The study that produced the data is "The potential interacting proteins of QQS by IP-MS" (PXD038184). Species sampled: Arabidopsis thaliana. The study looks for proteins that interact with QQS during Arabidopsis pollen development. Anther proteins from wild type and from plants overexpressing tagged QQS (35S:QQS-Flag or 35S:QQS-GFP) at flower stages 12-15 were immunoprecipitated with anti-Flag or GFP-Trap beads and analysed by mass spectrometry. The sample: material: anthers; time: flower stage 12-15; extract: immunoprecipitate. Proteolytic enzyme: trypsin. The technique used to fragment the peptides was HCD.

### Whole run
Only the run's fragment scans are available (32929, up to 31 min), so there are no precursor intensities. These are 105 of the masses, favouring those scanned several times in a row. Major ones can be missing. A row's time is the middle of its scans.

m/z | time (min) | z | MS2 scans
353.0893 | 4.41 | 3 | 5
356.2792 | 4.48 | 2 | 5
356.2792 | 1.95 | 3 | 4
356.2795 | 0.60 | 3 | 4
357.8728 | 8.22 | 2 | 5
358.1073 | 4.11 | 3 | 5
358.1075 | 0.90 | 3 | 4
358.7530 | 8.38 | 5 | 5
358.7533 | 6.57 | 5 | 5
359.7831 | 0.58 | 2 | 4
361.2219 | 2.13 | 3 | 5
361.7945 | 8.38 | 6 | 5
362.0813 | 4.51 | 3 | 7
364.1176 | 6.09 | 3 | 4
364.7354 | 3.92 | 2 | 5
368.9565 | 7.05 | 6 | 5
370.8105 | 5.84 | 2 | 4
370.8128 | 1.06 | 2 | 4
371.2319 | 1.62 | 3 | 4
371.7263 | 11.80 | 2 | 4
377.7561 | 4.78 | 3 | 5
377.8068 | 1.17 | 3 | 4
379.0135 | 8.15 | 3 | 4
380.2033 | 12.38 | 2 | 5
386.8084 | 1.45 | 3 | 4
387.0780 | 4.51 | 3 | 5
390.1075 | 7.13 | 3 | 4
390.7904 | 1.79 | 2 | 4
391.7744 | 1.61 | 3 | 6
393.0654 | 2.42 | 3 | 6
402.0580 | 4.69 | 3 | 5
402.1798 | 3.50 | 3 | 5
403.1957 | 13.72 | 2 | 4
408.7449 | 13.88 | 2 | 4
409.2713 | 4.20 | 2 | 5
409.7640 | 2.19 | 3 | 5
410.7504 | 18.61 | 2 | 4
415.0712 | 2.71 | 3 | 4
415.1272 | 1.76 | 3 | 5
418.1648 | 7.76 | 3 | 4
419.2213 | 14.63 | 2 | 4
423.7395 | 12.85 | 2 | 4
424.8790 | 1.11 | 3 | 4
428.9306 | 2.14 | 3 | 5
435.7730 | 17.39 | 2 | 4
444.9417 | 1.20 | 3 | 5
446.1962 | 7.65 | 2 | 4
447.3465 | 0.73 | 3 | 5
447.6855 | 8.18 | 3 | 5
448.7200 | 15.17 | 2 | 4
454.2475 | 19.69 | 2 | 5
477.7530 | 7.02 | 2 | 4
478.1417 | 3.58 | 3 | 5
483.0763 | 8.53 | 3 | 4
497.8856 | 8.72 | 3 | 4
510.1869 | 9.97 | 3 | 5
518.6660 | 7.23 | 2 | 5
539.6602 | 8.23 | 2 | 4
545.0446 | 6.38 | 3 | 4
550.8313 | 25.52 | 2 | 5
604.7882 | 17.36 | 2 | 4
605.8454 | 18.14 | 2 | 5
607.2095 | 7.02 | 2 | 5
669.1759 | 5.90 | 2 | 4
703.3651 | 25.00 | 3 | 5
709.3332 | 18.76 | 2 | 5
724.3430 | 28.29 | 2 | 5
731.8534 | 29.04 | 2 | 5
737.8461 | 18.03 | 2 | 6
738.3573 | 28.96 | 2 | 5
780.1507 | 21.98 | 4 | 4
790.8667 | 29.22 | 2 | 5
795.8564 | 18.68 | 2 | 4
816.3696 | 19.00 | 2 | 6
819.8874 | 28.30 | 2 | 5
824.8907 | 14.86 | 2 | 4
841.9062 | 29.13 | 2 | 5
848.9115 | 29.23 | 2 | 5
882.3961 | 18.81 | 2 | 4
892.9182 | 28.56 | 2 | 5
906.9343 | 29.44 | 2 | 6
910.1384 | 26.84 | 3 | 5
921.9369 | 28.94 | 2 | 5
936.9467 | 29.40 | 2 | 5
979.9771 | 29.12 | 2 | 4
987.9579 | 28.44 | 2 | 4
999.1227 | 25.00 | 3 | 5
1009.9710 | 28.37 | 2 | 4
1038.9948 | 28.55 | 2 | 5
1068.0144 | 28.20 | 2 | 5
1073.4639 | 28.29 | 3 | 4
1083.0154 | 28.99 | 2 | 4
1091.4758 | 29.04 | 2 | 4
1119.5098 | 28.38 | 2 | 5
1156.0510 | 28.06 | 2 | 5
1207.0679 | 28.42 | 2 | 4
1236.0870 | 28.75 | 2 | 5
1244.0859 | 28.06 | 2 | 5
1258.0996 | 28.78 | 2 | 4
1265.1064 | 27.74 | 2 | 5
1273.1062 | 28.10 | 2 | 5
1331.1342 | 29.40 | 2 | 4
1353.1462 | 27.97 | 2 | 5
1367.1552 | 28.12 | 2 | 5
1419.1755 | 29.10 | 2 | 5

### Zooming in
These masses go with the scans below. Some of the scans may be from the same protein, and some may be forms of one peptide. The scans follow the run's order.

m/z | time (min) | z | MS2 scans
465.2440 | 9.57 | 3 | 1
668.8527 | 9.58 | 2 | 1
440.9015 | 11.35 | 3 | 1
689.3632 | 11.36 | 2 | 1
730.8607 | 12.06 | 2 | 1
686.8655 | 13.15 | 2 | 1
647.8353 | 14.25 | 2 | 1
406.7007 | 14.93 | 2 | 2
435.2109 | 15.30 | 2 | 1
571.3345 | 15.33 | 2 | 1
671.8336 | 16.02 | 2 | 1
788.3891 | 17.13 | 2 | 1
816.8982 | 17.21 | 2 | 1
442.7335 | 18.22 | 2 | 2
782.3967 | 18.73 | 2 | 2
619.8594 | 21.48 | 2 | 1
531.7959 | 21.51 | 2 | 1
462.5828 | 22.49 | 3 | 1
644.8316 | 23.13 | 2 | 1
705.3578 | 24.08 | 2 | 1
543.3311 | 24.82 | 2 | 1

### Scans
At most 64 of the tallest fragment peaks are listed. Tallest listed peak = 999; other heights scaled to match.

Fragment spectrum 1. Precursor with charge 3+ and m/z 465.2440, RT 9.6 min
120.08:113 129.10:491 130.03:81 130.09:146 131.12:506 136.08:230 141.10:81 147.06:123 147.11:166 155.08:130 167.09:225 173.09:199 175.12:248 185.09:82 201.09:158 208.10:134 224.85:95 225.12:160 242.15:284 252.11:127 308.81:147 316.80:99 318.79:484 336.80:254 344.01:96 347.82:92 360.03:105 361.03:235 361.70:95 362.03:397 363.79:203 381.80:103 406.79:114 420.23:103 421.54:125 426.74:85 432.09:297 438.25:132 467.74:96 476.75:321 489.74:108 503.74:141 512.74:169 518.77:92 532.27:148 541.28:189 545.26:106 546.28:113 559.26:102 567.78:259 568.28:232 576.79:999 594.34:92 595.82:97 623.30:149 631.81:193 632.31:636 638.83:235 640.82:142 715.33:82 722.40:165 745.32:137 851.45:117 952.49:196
Peptide matches:
  LQAETEQRPH(cam)K | 75%
Source protein: Probable sucrose-phosphatase 2 (SPP2, Q9SJ66), if the peptide is right
Annotation:
  576.79 y9^2+
  632.31 y10-17^2+
  129.10 y1-18
  476.75 y7^2+
  242.15 b2
  567.78 y9-18^2+
  568.28 y9-17^2+
  952.49 y7
  631.81 y10-18^2+
  541.28 y8^2+
  147.11 y1
  722.40 y5
  225.12 b2-17
  532.27 y8-18^2+
  130.09 y1-17
  640.82 y10^2+
  438.25 y3
  851.45 y6
  467.74 y7-18^2+
  361.70 y5^2+

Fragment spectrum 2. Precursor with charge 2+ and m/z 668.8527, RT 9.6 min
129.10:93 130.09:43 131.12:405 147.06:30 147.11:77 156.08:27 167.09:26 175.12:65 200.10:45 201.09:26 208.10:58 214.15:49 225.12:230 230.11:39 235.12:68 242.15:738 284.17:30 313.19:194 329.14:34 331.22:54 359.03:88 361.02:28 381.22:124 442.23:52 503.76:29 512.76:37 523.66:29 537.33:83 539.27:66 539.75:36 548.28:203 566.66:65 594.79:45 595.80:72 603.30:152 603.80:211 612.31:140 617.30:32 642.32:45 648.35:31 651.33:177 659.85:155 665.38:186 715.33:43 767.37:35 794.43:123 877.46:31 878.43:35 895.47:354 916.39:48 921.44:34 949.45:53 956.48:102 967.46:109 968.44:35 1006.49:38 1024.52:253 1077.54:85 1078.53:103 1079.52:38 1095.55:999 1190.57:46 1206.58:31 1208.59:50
Peptide matches:
  LQAETEQRPHK | 99%
Source protein: Probable sucrose-phosphatase 2 (SPP2, Q9SJ66)
Annotation:
  1095.55 y9
  242.15 b2
  895.47 y7
  1024.52 y8
  225.12 b2-17
  603.80 y10-17^2+
  548.28 y9^2+
  313.19 b3
  665.38 y5
  603.30 y10-18^2+
  612.31 y10^2+
  381.22 y3
  794.43 y6
  1078.53 y9-17
  956.48 b8
  129.10 y1-18
  1077.54 y9-18
  537.33 y4
  147.11 y1
  595.80 b10^2+
  235.12 internal PH
  539.27 y9-18^2+
  442.23 b4
  214.15 a2
  200.10 internal QA
  130.09 y1-17
  512.76 y8^2+
  329.14 internal QAE
  877.46 y7-18
  1206.58 y10-17
  284.17 y2
  503.76 y8-18^2+
  201.09 internal AE

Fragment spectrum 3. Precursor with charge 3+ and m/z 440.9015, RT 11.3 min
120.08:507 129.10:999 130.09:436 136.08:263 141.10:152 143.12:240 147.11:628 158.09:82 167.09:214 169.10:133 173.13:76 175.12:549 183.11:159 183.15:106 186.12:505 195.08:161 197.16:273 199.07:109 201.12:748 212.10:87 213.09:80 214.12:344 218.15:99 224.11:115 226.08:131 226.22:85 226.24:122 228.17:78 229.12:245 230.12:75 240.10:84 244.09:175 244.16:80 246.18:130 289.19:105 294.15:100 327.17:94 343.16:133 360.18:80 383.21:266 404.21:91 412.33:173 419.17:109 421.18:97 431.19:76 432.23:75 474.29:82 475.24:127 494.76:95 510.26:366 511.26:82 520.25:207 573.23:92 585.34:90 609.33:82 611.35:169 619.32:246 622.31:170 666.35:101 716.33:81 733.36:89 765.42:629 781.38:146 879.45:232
Peptide matches:
  VENVNPGHEVVK | 99%
Source protein: Probable sucrose-phosphatase 2 (SPP2, Q9SJ66)
Annotation:
  129.10 y1-18
  201.12 a2
  765.42 y7
  147.11 y1
  130.09 y1-17
  383.21 y7^2+
  619.32 internal PGHEVV
  229.12 b2
  520.25 internal PGHEV
  611.35 y5
  343.16 b3
  246.18 y2
  421.18 internal PGHE
  474.29 y4
  228.17 y2-18
  173.13 y3^2+

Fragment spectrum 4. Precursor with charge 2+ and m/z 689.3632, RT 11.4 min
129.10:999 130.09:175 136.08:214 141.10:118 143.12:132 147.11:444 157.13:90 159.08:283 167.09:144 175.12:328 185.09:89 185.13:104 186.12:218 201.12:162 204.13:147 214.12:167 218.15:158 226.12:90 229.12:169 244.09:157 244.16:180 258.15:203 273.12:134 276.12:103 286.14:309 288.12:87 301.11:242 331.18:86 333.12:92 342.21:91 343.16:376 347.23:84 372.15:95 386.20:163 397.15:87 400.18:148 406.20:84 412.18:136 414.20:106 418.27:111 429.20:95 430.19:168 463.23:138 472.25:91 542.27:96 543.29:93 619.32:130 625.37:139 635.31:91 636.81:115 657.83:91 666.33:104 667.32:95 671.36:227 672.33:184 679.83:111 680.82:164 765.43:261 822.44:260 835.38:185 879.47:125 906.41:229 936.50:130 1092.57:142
Peptide matches:
  (cam)-VENVNPGHEVVK | 25%
  VE(cam)NVNPGHEVVK | 10%
Source protein: Probable sucrose-phosphatase 2 (SPP2, Q9SJ66), if the peptide is right
Annotation (top candidate):
  129.10 a1
  147.11 y1
  343.16 internal ENV
  286.14 b2
  765.43 y7
  258.15 a2
  130.09 y1-17
  400.18 b3
  1092.57 y10
  619.32 internal PGHEVV
  879.47 y8

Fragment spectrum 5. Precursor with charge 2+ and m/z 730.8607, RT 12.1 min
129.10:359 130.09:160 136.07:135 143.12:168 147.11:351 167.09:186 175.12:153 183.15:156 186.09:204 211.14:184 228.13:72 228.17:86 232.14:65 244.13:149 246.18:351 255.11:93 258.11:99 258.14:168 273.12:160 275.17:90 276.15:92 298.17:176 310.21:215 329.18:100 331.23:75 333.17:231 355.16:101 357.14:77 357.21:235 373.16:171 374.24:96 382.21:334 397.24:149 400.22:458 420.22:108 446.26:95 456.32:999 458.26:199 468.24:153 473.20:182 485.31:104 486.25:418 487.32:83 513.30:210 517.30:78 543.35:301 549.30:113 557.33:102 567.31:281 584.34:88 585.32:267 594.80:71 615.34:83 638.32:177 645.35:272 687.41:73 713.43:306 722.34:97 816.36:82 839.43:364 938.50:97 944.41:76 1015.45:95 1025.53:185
Peptide matches:
  ANSYSVH(cam)GAALGEK | 75%
Source protein: Transketolase-1, chloroplastic (TKL-1, Q8RWV0) (or a close relative), if the peptide is right
Annotation:
  839.43 y8
  129.10 y1-18
  147.11 y1
  645.35 y7
  333.17 y3
  186.09 b2
  1025.53 y10
  638.32 y12^2+
  258.14 y2-18
  273.12 b3
  130.09 y1-17
  136.07 Imm-Y
  420.22 y8^2+
  722.34 precursor-17^2+
  938.50 y9
  1015.45 b10
  446.26 y4
  255.11 b3-18
  276.15 y2
  816.36 b7
  517.30 y5
  944.41 b9
  594.80 y11^2+

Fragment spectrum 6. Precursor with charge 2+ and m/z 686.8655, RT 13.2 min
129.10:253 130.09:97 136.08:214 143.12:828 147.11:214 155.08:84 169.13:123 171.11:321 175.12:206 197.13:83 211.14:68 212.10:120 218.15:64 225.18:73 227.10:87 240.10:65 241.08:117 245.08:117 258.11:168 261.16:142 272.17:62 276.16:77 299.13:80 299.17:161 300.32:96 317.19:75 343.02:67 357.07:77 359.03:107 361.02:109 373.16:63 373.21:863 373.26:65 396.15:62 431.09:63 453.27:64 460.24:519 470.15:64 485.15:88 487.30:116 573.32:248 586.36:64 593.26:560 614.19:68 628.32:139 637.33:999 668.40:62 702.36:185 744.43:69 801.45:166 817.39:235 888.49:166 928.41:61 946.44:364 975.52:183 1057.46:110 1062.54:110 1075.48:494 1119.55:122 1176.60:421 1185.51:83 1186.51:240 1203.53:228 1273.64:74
Peptide matches:
  VPGGSSSGSAVAVAAR | 99%
Source protein: Amidase 1 (AMI1, Q9FR37)
Annotation:
  637.33 y15^2+
  1176.60 y14
  175.12 y1
  975.52 y11
  801.45 y9
  888.49 y10
  628.32 y15-18^2+
  169.13 a2
  212.10 internal PGG
  487.30 y5
  1062.54 y12
  197.13 b2
  299.13 internal PGGS
  317.19 y3
  1273.64 y15
  744.43 y8
  586.36 y6
Probably mixed in: AVQEEDELSPEK, charge 2, m/z 687.33; its peaks: y1 147.11, b2 171.11, y2 276.16, b3 299.17, y3 373.21, y4 460.24, y5 573.32, y6 702.36, y7 817.39, y8 946.44, y9 1075.48, y10 1203.53

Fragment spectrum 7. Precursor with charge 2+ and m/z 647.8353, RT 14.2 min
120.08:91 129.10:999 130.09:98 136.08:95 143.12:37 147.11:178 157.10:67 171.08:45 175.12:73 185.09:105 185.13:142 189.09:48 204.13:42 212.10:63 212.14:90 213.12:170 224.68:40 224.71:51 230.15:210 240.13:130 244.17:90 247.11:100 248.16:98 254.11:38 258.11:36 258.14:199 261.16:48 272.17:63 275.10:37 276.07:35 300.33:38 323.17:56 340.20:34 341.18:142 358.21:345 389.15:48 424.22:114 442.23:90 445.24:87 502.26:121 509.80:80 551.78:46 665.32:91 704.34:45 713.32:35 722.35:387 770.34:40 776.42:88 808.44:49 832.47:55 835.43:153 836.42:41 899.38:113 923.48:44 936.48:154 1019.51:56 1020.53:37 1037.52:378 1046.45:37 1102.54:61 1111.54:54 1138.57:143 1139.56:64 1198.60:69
Peptide matches:
  (cam)-VTTTIGYGSPNK | 85%
Source protein: Transketolase-1, chloroplastic (TKL-1, Q8RWV0) (or a close relative)
Annotation:
  129.10 a1
  722.35 y7
  1037.52 y10
  358.21 y3
  230.15 a2
  258.14 b2
  147.11 y1
  936.48 y9
  835.43 y8
  1138.57 y11
  341.18 b3-18
  240.13 b2-18
  502.26 y5
  185.09 internal SP
  130.09 y1-17
  136.08 Imm-Y
  665.32 y6
  442.23 b4-18
  445.24 y4
  157.10 b1
  212.10 internal PN
  1019.51 y10-18
  261.16 y2
  704.34 y7-18
  340.20 y3-18

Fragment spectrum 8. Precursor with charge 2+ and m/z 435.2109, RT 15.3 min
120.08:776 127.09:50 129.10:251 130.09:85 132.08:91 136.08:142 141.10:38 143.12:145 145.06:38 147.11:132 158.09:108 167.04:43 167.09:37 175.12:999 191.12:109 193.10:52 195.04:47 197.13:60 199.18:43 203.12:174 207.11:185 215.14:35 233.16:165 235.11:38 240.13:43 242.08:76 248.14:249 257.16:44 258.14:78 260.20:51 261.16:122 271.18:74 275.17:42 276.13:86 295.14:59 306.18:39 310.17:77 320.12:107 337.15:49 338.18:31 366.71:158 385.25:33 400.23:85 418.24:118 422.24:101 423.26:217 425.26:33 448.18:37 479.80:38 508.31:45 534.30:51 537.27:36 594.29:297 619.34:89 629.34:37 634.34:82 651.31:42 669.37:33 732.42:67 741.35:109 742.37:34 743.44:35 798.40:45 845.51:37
Peptide matches:
  (cam)-AFGDFQK | 85%
Source protein: Transketolase-1, chloroplastic (TKL-1, Q8RWV0)
Annotation:
  120.08 Imm-F
  594.29 y5
  129.10 y1-18
  248.14 a2
  147.11 y1
  741.35 y6
  320.12 internal FGD
  422.24 y3
  276.13 b2
  130.09 y1-17
  258.14 y2-17
  257.16 y2-18
  275.17 y2
  448.18 b4
  537.27 y4

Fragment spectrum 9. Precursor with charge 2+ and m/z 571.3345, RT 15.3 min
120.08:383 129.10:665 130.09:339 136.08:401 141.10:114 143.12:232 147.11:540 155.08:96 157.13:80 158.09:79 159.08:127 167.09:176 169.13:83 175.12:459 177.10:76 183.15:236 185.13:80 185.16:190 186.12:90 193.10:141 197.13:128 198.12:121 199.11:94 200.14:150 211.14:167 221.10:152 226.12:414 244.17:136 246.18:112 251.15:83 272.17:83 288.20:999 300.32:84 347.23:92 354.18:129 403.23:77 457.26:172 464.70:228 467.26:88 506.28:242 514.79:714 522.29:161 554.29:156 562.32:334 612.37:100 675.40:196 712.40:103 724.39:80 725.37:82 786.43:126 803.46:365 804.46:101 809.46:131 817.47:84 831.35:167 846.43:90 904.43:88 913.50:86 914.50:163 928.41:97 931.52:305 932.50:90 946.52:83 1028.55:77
Peptide matches:
  LPQQLSQTVK | 99%
Source protein: GDSL esterase/lipase At4g10955 (At4g10955, Q680C0)
Annotation:
  514.79 y9^2+
  129.10 y1-18
  147.11 y1
  803.46 y7
  130.09 y1-17
  562.32 y5
  931.52 y8
  506.28 y9-17^2+
  183.15 a2
  675.40 y6
  457.26 y8-18^2+
  211.14 b2
  914.50 y8-17
  554.29 internal PQQLS
  354.18 internal PQQ
  786.43 y7-17
  246.18 y2
  347.23 y3
  467.26 b4
  913.50 y8-18

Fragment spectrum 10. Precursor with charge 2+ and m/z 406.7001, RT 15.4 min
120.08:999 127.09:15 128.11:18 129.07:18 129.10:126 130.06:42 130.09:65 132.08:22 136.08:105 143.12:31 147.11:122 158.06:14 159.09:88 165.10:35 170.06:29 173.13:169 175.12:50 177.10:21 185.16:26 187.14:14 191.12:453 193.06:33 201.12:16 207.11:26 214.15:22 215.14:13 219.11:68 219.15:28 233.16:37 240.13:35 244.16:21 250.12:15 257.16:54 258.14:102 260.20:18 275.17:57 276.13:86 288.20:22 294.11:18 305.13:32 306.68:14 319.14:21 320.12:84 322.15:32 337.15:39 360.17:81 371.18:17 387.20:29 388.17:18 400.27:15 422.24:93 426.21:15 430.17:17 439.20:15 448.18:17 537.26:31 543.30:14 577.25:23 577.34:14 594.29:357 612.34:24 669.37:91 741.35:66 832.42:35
Relative to scan 8, this peptide measures about 57.02 Da lighter. The peaks in common include that scan's y1, y2, y3, y4, y5 and y6. Shifted by that mass: scan 8's b2 to 219.11.
Peptide matches:
  AFGDFQK | 99%
Source protein: Transketolase-1, chloroplastic (TKL-1, Q8RWV0)
Annotation:
  120.08 Imm-F
  191.12 a2
  594.29 y5
  129.10 y1-18
  147.11 y1
  258.14 y2-17
  422.24 y3
  276.13 b3
  320.12 internal FGD
  219.11 b2
  741.35 y6
  130.09 y1-17
  275.17 y2
  257.16 y2-18
  537.26 y4
  371.18 y6^2+

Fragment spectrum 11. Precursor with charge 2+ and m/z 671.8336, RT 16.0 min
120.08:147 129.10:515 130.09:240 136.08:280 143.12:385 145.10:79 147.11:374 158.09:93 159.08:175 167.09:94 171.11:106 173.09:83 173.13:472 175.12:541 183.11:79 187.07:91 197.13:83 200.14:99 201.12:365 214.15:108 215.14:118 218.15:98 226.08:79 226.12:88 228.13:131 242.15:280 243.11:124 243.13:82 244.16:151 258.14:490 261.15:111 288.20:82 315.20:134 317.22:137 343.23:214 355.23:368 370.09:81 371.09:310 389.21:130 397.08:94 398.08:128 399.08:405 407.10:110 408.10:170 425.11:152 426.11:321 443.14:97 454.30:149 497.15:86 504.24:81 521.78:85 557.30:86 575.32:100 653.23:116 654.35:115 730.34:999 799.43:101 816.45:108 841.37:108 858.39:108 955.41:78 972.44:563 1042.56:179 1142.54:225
Peptide matches:
  DANPELQSAEIR | 90%
Source protein: Heat shock 70 kDa protein 16 (HSP70-16, Q9SAB1)
Annotation:
  175.12 y1
  1042.56 y9
  159.08 a2
  816.45 y7
  799.43 y7-17
  575.32 y5
  158.09 y1-17
  187.07 b2
  557.30 y5-18
  521.78 y9^2+
  288.20 y2

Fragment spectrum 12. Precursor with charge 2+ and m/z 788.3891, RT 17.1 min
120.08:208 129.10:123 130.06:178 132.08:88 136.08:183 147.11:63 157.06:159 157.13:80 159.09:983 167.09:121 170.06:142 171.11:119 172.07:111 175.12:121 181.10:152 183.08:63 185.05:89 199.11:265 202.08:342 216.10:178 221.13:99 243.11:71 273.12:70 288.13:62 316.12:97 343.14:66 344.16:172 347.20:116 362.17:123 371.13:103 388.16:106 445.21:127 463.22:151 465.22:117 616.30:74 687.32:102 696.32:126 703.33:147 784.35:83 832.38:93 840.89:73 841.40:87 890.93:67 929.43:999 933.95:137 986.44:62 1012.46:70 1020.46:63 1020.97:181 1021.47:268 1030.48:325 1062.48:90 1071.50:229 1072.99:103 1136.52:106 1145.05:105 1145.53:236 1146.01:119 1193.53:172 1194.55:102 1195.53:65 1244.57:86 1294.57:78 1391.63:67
Peptide matches:
  ALPTYTPESPGDATR | 99%
Source protein: Transketolase-1, chloroplastic (TKL-1, Q8RWV0)
Annotation:
  929.43 y9
  1030.48 y10
  136.08 Imm-Y
  344.16 internal PTY-18
  1193.53 y11
  463.22 internal PTYT
  703.33 y7
  445.21 y4-17
  696.32 y13^2+
  362.17 internal PTY
  175.12 y1
  465.22 y9^2+
  347.20 y3
  687.32 y13-18^2+
  832.38 y8
  157.13 a2
  616.30 y6
  1012.46 y10-18
  1391.63 y13

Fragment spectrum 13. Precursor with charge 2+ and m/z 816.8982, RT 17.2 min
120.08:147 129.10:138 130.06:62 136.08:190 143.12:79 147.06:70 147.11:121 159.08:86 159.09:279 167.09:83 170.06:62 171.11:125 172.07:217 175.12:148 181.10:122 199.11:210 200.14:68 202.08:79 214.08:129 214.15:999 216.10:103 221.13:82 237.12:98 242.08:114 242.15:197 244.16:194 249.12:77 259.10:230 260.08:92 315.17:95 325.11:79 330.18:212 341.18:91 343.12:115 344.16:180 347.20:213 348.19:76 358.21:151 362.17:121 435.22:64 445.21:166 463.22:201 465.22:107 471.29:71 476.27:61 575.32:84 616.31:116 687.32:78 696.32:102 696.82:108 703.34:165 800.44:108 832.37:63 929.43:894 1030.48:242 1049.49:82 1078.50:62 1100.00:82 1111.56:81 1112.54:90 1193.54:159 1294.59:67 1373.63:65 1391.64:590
Compared with scan 12, the neutral mass is about 57.02 Da heavier. Recurring here: scan 12's y7, y8, y9, y9^2+, y10, y11, y13 and y13^2+.
Peptide matches:
  (cam)-ALPTYTPESPGDATR | 70%
Source protein: Transketolase-1, chloroplastic (TKL-1, Q8RWV0), if the peptide is right
Annotation:
  214.15 a2
  929.43 y9
  1391.64 y13
  1030.48 y10
  347.20 y3
  330.18 y3-17
  199.11 internal PT
  463.22 internal PTYT
  242.15 b2
  136.08 Imm-Y
  344.16 internal PTY-18
  445.21 y4-17
  703.34 y7
  1193.54 y11
  175.12 y1
  171.11 internal PT-28
  181.10 internal PT-18
  362.17 internal PTY
  616.31 y6
  696.82 y13^2+ isotope
  465.22 y9^2+
  696.32 y13^2+
  687.32 y13-18^2+
  1294.59 y12
  1373.63 y13-18
  832.37 y8

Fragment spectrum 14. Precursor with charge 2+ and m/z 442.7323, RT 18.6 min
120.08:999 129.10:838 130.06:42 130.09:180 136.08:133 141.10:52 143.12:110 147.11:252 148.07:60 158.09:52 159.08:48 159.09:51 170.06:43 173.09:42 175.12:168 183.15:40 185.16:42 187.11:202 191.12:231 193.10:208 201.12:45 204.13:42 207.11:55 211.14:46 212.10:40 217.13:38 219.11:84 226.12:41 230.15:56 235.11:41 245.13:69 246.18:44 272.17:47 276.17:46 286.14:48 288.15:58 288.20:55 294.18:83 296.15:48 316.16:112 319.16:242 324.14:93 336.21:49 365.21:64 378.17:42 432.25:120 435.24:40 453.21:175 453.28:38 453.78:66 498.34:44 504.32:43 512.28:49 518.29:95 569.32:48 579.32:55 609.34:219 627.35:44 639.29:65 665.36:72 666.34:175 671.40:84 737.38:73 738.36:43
Peptide matches: unidentified

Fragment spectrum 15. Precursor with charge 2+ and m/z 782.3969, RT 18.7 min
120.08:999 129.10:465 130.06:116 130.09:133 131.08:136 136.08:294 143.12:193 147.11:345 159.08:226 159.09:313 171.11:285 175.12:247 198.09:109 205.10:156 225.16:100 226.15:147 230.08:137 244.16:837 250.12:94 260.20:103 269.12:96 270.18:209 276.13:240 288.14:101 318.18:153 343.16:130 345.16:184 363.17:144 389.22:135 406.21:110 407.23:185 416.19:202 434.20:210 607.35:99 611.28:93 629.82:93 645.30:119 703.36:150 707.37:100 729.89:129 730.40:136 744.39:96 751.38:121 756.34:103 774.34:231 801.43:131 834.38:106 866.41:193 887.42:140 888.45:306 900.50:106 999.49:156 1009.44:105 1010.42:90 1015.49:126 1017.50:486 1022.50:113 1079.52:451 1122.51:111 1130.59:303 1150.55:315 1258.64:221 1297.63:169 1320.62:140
Peptide matches:
  SAFGAIESGHSLYPK | 99%
Source protein: Uncharacterized protein At5g48480 (At5g48480, Q9LV66)
Annotation:
  120.08 Imm-F
  244.16 y2
  1017.50 y9
  129.10 y1-18
  147.11 y1
  888.45 y8
  1130.59 y10
  136.08 Imm-Y
  276.13 internal AFG
  159.08 b2
  1258.64 y12
  434.20 b5
  416.19 b5-18
  407.23 y3
  345.16 b4-18
  205.10 internal FG
  999.49 y9-18
  703.36 y13^2+
  226.15 y2-18
  363.17 b4
  1320.62 b13
  131.08 a2
  389.22 y3-18
  130.09 y1-17
  801.43 y7
  406.21 a5
  288.14 b3-18
  607.35 y5
  629.82 y12^2+

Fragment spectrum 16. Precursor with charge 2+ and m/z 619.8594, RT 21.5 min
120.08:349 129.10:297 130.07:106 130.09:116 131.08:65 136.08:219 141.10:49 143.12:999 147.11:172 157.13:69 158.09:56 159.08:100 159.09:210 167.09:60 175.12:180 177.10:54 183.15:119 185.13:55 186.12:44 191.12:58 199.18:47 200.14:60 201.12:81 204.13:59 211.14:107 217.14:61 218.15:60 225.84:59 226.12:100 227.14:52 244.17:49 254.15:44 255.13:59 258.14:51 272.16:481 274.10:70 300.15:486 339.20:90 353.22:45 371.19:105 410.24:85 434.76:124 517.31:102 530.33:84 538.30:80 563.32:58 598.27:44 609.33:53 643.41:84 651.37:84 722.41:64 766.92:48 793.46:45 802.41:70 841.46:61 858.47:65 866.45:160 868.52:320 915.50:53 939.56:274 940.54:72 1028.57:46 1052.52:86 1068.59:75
Peptide matches:
  (cam)-LEAPQLAQIAK | 40%
  LE(cam)APQLAQIAK | 30%
Source protein: ATP synthase subunit delta, chloroplastic (ATPD, Q9SSS9), if the peptide is right
Annotation (top candidate):
  143.12 a1
  300.15 b2
  272.16 a2
  868.52 y8
  129.10 y1-18
  939.56 y9
  147.11 y1
  434.76 y8^2+
  130.09 y1-17
  371.19 b3
  226.12 internal PQ
  339.20 internal PQL
  410.24 internal APQL
  530.33 y5
  643.41 y6
  201.12 y2-17
  538.30 internal PQLAQ
  157.13 internal LA-28
  200.14 y2-18
  218.15 y2
  185.13 internal LA

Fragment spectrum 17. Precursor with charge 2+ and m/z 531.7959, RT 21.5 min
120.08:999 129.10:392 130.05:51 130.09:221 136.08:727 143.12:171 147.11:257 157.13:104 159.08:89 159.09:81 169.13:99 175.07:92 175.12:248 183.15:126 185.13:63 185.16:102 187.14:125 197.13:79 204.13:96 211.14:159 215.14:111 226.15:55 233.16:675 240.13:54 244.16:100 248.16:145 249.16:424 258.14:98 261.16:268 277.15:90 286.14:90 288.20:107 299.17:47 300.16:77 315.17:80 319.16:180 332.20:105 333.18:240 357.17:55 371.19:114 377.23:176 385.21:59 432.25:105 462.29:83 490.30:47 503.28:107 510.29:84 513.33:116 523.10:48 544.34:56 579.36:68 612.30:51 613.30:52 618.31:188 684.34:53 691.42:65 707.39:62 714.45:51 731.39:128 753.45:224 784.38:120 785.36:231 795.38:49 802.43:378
Peptide matches:
  FLAIDAVE(cam)K | 75%
Source protein: Transketolase-1, chloroplastic (TKL-1, Q8RWV0) (or a close relative), if the peptide is right
Annotation:
  120.08 Imm-F
  233.16 a2
  129.10 y1-18
  802.43 y7
  261.16 b2
  147.11 y1
  333.18 y2
  130.09 y1-17
  618.31 y5
  731.39 y6
  371.19 internal AIDA
  503.28 y4
  432.25 y3
  332.20 b3
  286.14 internal DAV
  315.17 y2-18
  300.16 internal AID
  357.17 internal AVE(cam)

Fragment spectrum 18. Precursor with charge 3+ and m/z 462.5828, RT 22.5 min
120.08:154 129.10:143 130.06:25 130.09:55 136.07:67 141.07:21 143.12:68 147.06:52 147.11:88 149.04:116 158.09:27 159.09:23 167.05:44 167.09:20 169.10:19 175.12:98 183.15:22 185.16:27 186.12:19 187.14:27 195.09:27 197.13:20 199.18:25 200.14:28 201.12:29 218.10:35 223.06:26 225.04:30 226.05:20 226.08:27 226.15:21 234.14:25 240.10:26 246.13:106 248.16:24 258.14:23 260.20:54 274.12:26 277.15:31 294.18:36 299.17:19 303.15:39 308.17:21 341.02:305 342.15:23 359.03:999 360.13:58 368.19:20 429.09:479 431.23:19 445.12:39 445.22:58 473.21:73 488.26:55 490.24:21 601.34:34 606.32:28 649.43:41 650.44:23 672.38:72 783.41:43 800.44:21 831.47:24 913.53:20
Peptide matches:
  C(pam)AGGIIQAIGHFK | 70%
Source protein: Probable sucrose-phosphatase 2 (SPP2, Q9SJ66), if the peptide is right
Annotation:
  120.08 Imm-F
  129.10 y1-18
  147.11 y1
  473.21 b5
  672.38 y6
  360.13 b4
  445.22 a5
  488.26 y4
  130.09 y1-17
  147.06 a1
  783.41 y7-17
  294.18 y2
  218.10 a2
  601.34 y5
  277.15 y2-17
  800.44 y7
  913.53 y8
  431.23 y3

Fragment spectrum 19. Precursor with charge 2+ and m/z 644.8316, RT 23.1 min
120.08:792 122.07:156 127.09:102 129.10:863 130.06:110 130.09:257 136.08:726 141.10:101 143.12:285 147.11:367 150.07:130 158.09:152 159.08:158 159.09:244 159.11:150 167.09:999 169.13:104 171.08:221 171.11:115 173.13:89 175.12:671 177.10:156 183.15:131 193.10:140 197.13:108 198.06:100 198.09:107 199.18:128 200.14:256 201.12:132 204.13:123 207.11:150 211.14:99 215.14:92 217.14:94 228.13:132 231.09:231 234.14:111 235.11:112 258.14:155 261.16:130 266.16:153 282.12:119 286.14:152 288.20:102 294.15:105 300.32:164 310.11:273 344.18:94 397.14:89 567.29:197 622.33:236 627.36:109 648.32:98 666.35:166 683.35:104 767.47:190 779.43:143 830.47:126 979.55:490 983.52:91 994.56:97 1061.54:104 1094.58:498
Peptide matches:
  H(cam)DSLLVFSTGR | 60%
  (cam)-HDSLLVFSTGR | 25%
Source protein: Probable sucrose-phosphatase 2 (SPP2, Q9SJ66) (or a close relative)
Annotation (top candidate):
  167.09 a1
  120.08 Imm-F
  175.12 y1
  1094.58 y10
  979.55 y9
  310.11 b2
  567.29 y5
  666.35 y6
  158.09 y1-17
  779.43 y7
  282.12 a2
  397.14 b3

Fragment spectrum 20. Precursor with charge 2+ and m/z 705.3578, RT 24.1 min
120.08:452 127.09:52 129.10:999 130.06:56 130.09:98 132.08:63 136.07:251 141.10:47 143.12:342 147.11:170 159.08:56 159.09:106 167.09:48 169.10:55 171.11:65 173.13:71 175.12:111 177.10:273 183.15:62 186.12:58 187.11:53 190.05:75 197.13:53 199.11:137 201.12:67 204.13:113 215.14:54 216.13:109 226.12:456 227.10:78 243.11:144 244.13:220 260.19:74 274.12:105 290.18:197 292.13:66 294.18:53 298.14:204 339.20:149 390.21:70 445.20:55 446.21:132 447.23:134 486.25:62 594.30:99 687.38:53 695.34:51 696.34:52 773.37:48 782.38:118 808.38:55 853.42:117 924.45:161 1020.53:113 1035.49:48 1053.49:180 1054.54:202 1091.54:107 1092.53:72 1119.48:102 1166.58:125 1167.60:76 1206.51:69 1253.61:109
Peptide matches:
  (cam)-VSIEAASTFGWGK | 85%
Source protein: Transketolase-1, chloroplastic (TKL-1, Q8RWV0)
Annotation:
  129.10 a1
  226.12 b2-18
  120.08 Imm-F
  244.13 b2
  1053.49 y10
  147.11 y1
  924.45 y9
  339.20 b3-18
  447.23 y4
  1166.58 y11
  782.38 y7
  853.42 y8
  204.13 y2
  1253.61 y12
  216.13 a2
  159.09 Imm-W
  594.30 y5
  130.09 y1-17
  173.13 internal SI-28
  390.21 y3
  201.12 internal SI
  486.25 b4
  186.12 y2-18
  159.08 internal AS
  187.11 y2-17
  696.34 precursor-18^2+
  1035.49 y10-18

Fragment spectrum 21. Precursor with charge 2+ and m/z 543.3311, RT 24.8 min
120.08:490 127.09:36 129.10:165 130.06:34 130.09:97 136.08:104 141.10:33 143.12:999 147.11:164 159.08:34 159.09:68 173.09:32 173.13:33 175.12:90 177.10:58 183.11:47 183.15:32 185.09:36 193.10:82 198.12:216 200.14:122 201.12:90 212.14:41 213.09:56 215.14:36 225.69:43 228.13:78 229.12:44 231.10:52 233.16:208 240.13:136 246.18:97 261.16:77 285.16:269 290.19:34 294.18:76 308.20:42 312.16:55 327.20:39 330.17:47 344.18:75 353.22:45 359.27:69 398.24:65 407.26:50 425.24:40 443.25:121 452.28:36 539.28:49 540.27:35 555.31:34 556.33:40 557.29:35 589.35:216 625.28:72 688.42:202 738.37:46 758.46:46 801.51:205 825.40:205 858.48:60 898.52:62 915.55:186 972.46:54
Peptide matches:
  (cam)-INIVTEIVK | 85%
Source protein: ATP synthase subunit delta, chloroplastic (ATPD, Q9SSS9)
Annotation:
  143.12 a1
  285.16 b2
  589.35 y5
  801.51 y7
  688.42 y6
  915.55 y8
  129.10 y1-18
  147.11 y1
  200.14 internal NI-28
  443.25 internal IVTE
  130.09 y1-17
  246.18 y2
  201.12 internal VT
  228.13 internal NI
  344.18 internal TEI
  359.27 y3
  398.24 b3
  898.52 y8-17
  213.09 internal TE-18
  312.16 internal VTE-18
  231.10 internal TE
  183.11 internal VT-18
  330.17 internal VTE
  327.20 internal NIV
  173.13 internal VT-28

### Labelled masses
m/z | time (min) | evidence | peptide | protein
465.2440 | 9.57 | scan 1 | LQAETEQRPH(cam)K (uncertain) | SPP2, if the peptide is right
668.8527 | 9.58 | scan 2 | LQAETEQRPHK | SPP2
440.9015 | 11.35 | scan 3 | VENVNPGHEVVK | SPP2
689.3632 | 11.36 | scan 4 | (cam)-VENVNPGHEVVK (only a guess) | SPP2, if the peptide is right
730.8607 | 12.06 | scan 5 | ANSYSVH(cam)GAALGEK (uncertain) | TKL-1 (or a close relative), if the peptide is right
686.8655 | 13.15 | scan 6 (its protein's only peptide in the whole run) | VPGGSSSGSAVAVAAR | AMI1 (rests on one peptide)
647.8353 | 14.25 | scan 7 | (cam)-VTTTIGYGSPNK | TKL-1 (or a close relative)
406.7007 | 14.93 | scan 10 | AFGDFQK | TKL-1
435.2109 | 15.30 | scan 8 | (cam)-AFGDFQK | TKL-1
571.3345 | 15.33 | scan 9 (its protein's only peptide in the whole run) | LPQQLSQTVK | At4g10955 (rests on one peptide)
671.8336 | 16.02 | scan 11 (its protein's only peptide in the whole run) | DANPELQSAEIR | HSP70-16 (rests on one peptide)
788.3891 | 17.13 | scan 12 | ALPTYTPESPGDATR | TKL-1
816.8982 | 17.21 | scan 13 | (cam)-ALPTYTPESPGDATR (uncertain) | TKL-1, if the peptide is right
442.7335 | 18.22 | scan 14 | unknown | -
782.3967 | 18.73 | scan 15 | SAFGAIESGHSLYPK | At5g48480
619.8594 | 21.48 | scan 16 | (cam)-LEAPQLAQIAK (only a guess) | ATPD, if the peptide is right
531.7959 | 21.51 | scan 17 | FLAIDAVE(cam)K (uncertain) | TKL-1 (or a close relative), if the peptide is right
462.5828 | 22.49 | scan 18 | C(pam)AGGIIQAIGHFK (uncertain) | SPP2, if the peptide is right
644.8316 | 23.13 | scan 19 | H(cam)DSLLVFSTGR (site uncertain) | SPP2 (or a close relative)
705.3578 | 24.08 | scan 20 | (cam)-VSIEAASTFGWGK | TKL-1
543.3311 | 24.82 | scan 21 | (cam)-INIVTEIVK | ATPD

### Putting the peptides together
- Scans 2, 3 and 19: 3 peptides of Probable sucrose-phosphatase 2 (SPP2, Q9SJ66). These scans cover residues 44-54, 119-129 and 278-289 of its 422 residues. 1 of the peptides could also come from a close relative. Scans 1, 4 and 18 may belong here too.
- Scans 7, 8, 10, 12 and 20: 4 peptides of Transketolase-1, chloroplastic (TKL-1, Q8RWV0). These scans cover residues 322-333, 420-434, 468-474 and 687-699 of its 741 residues. 1 of the peptides could also come from a close relative. Scans 5, 13 and 17 may belong here too.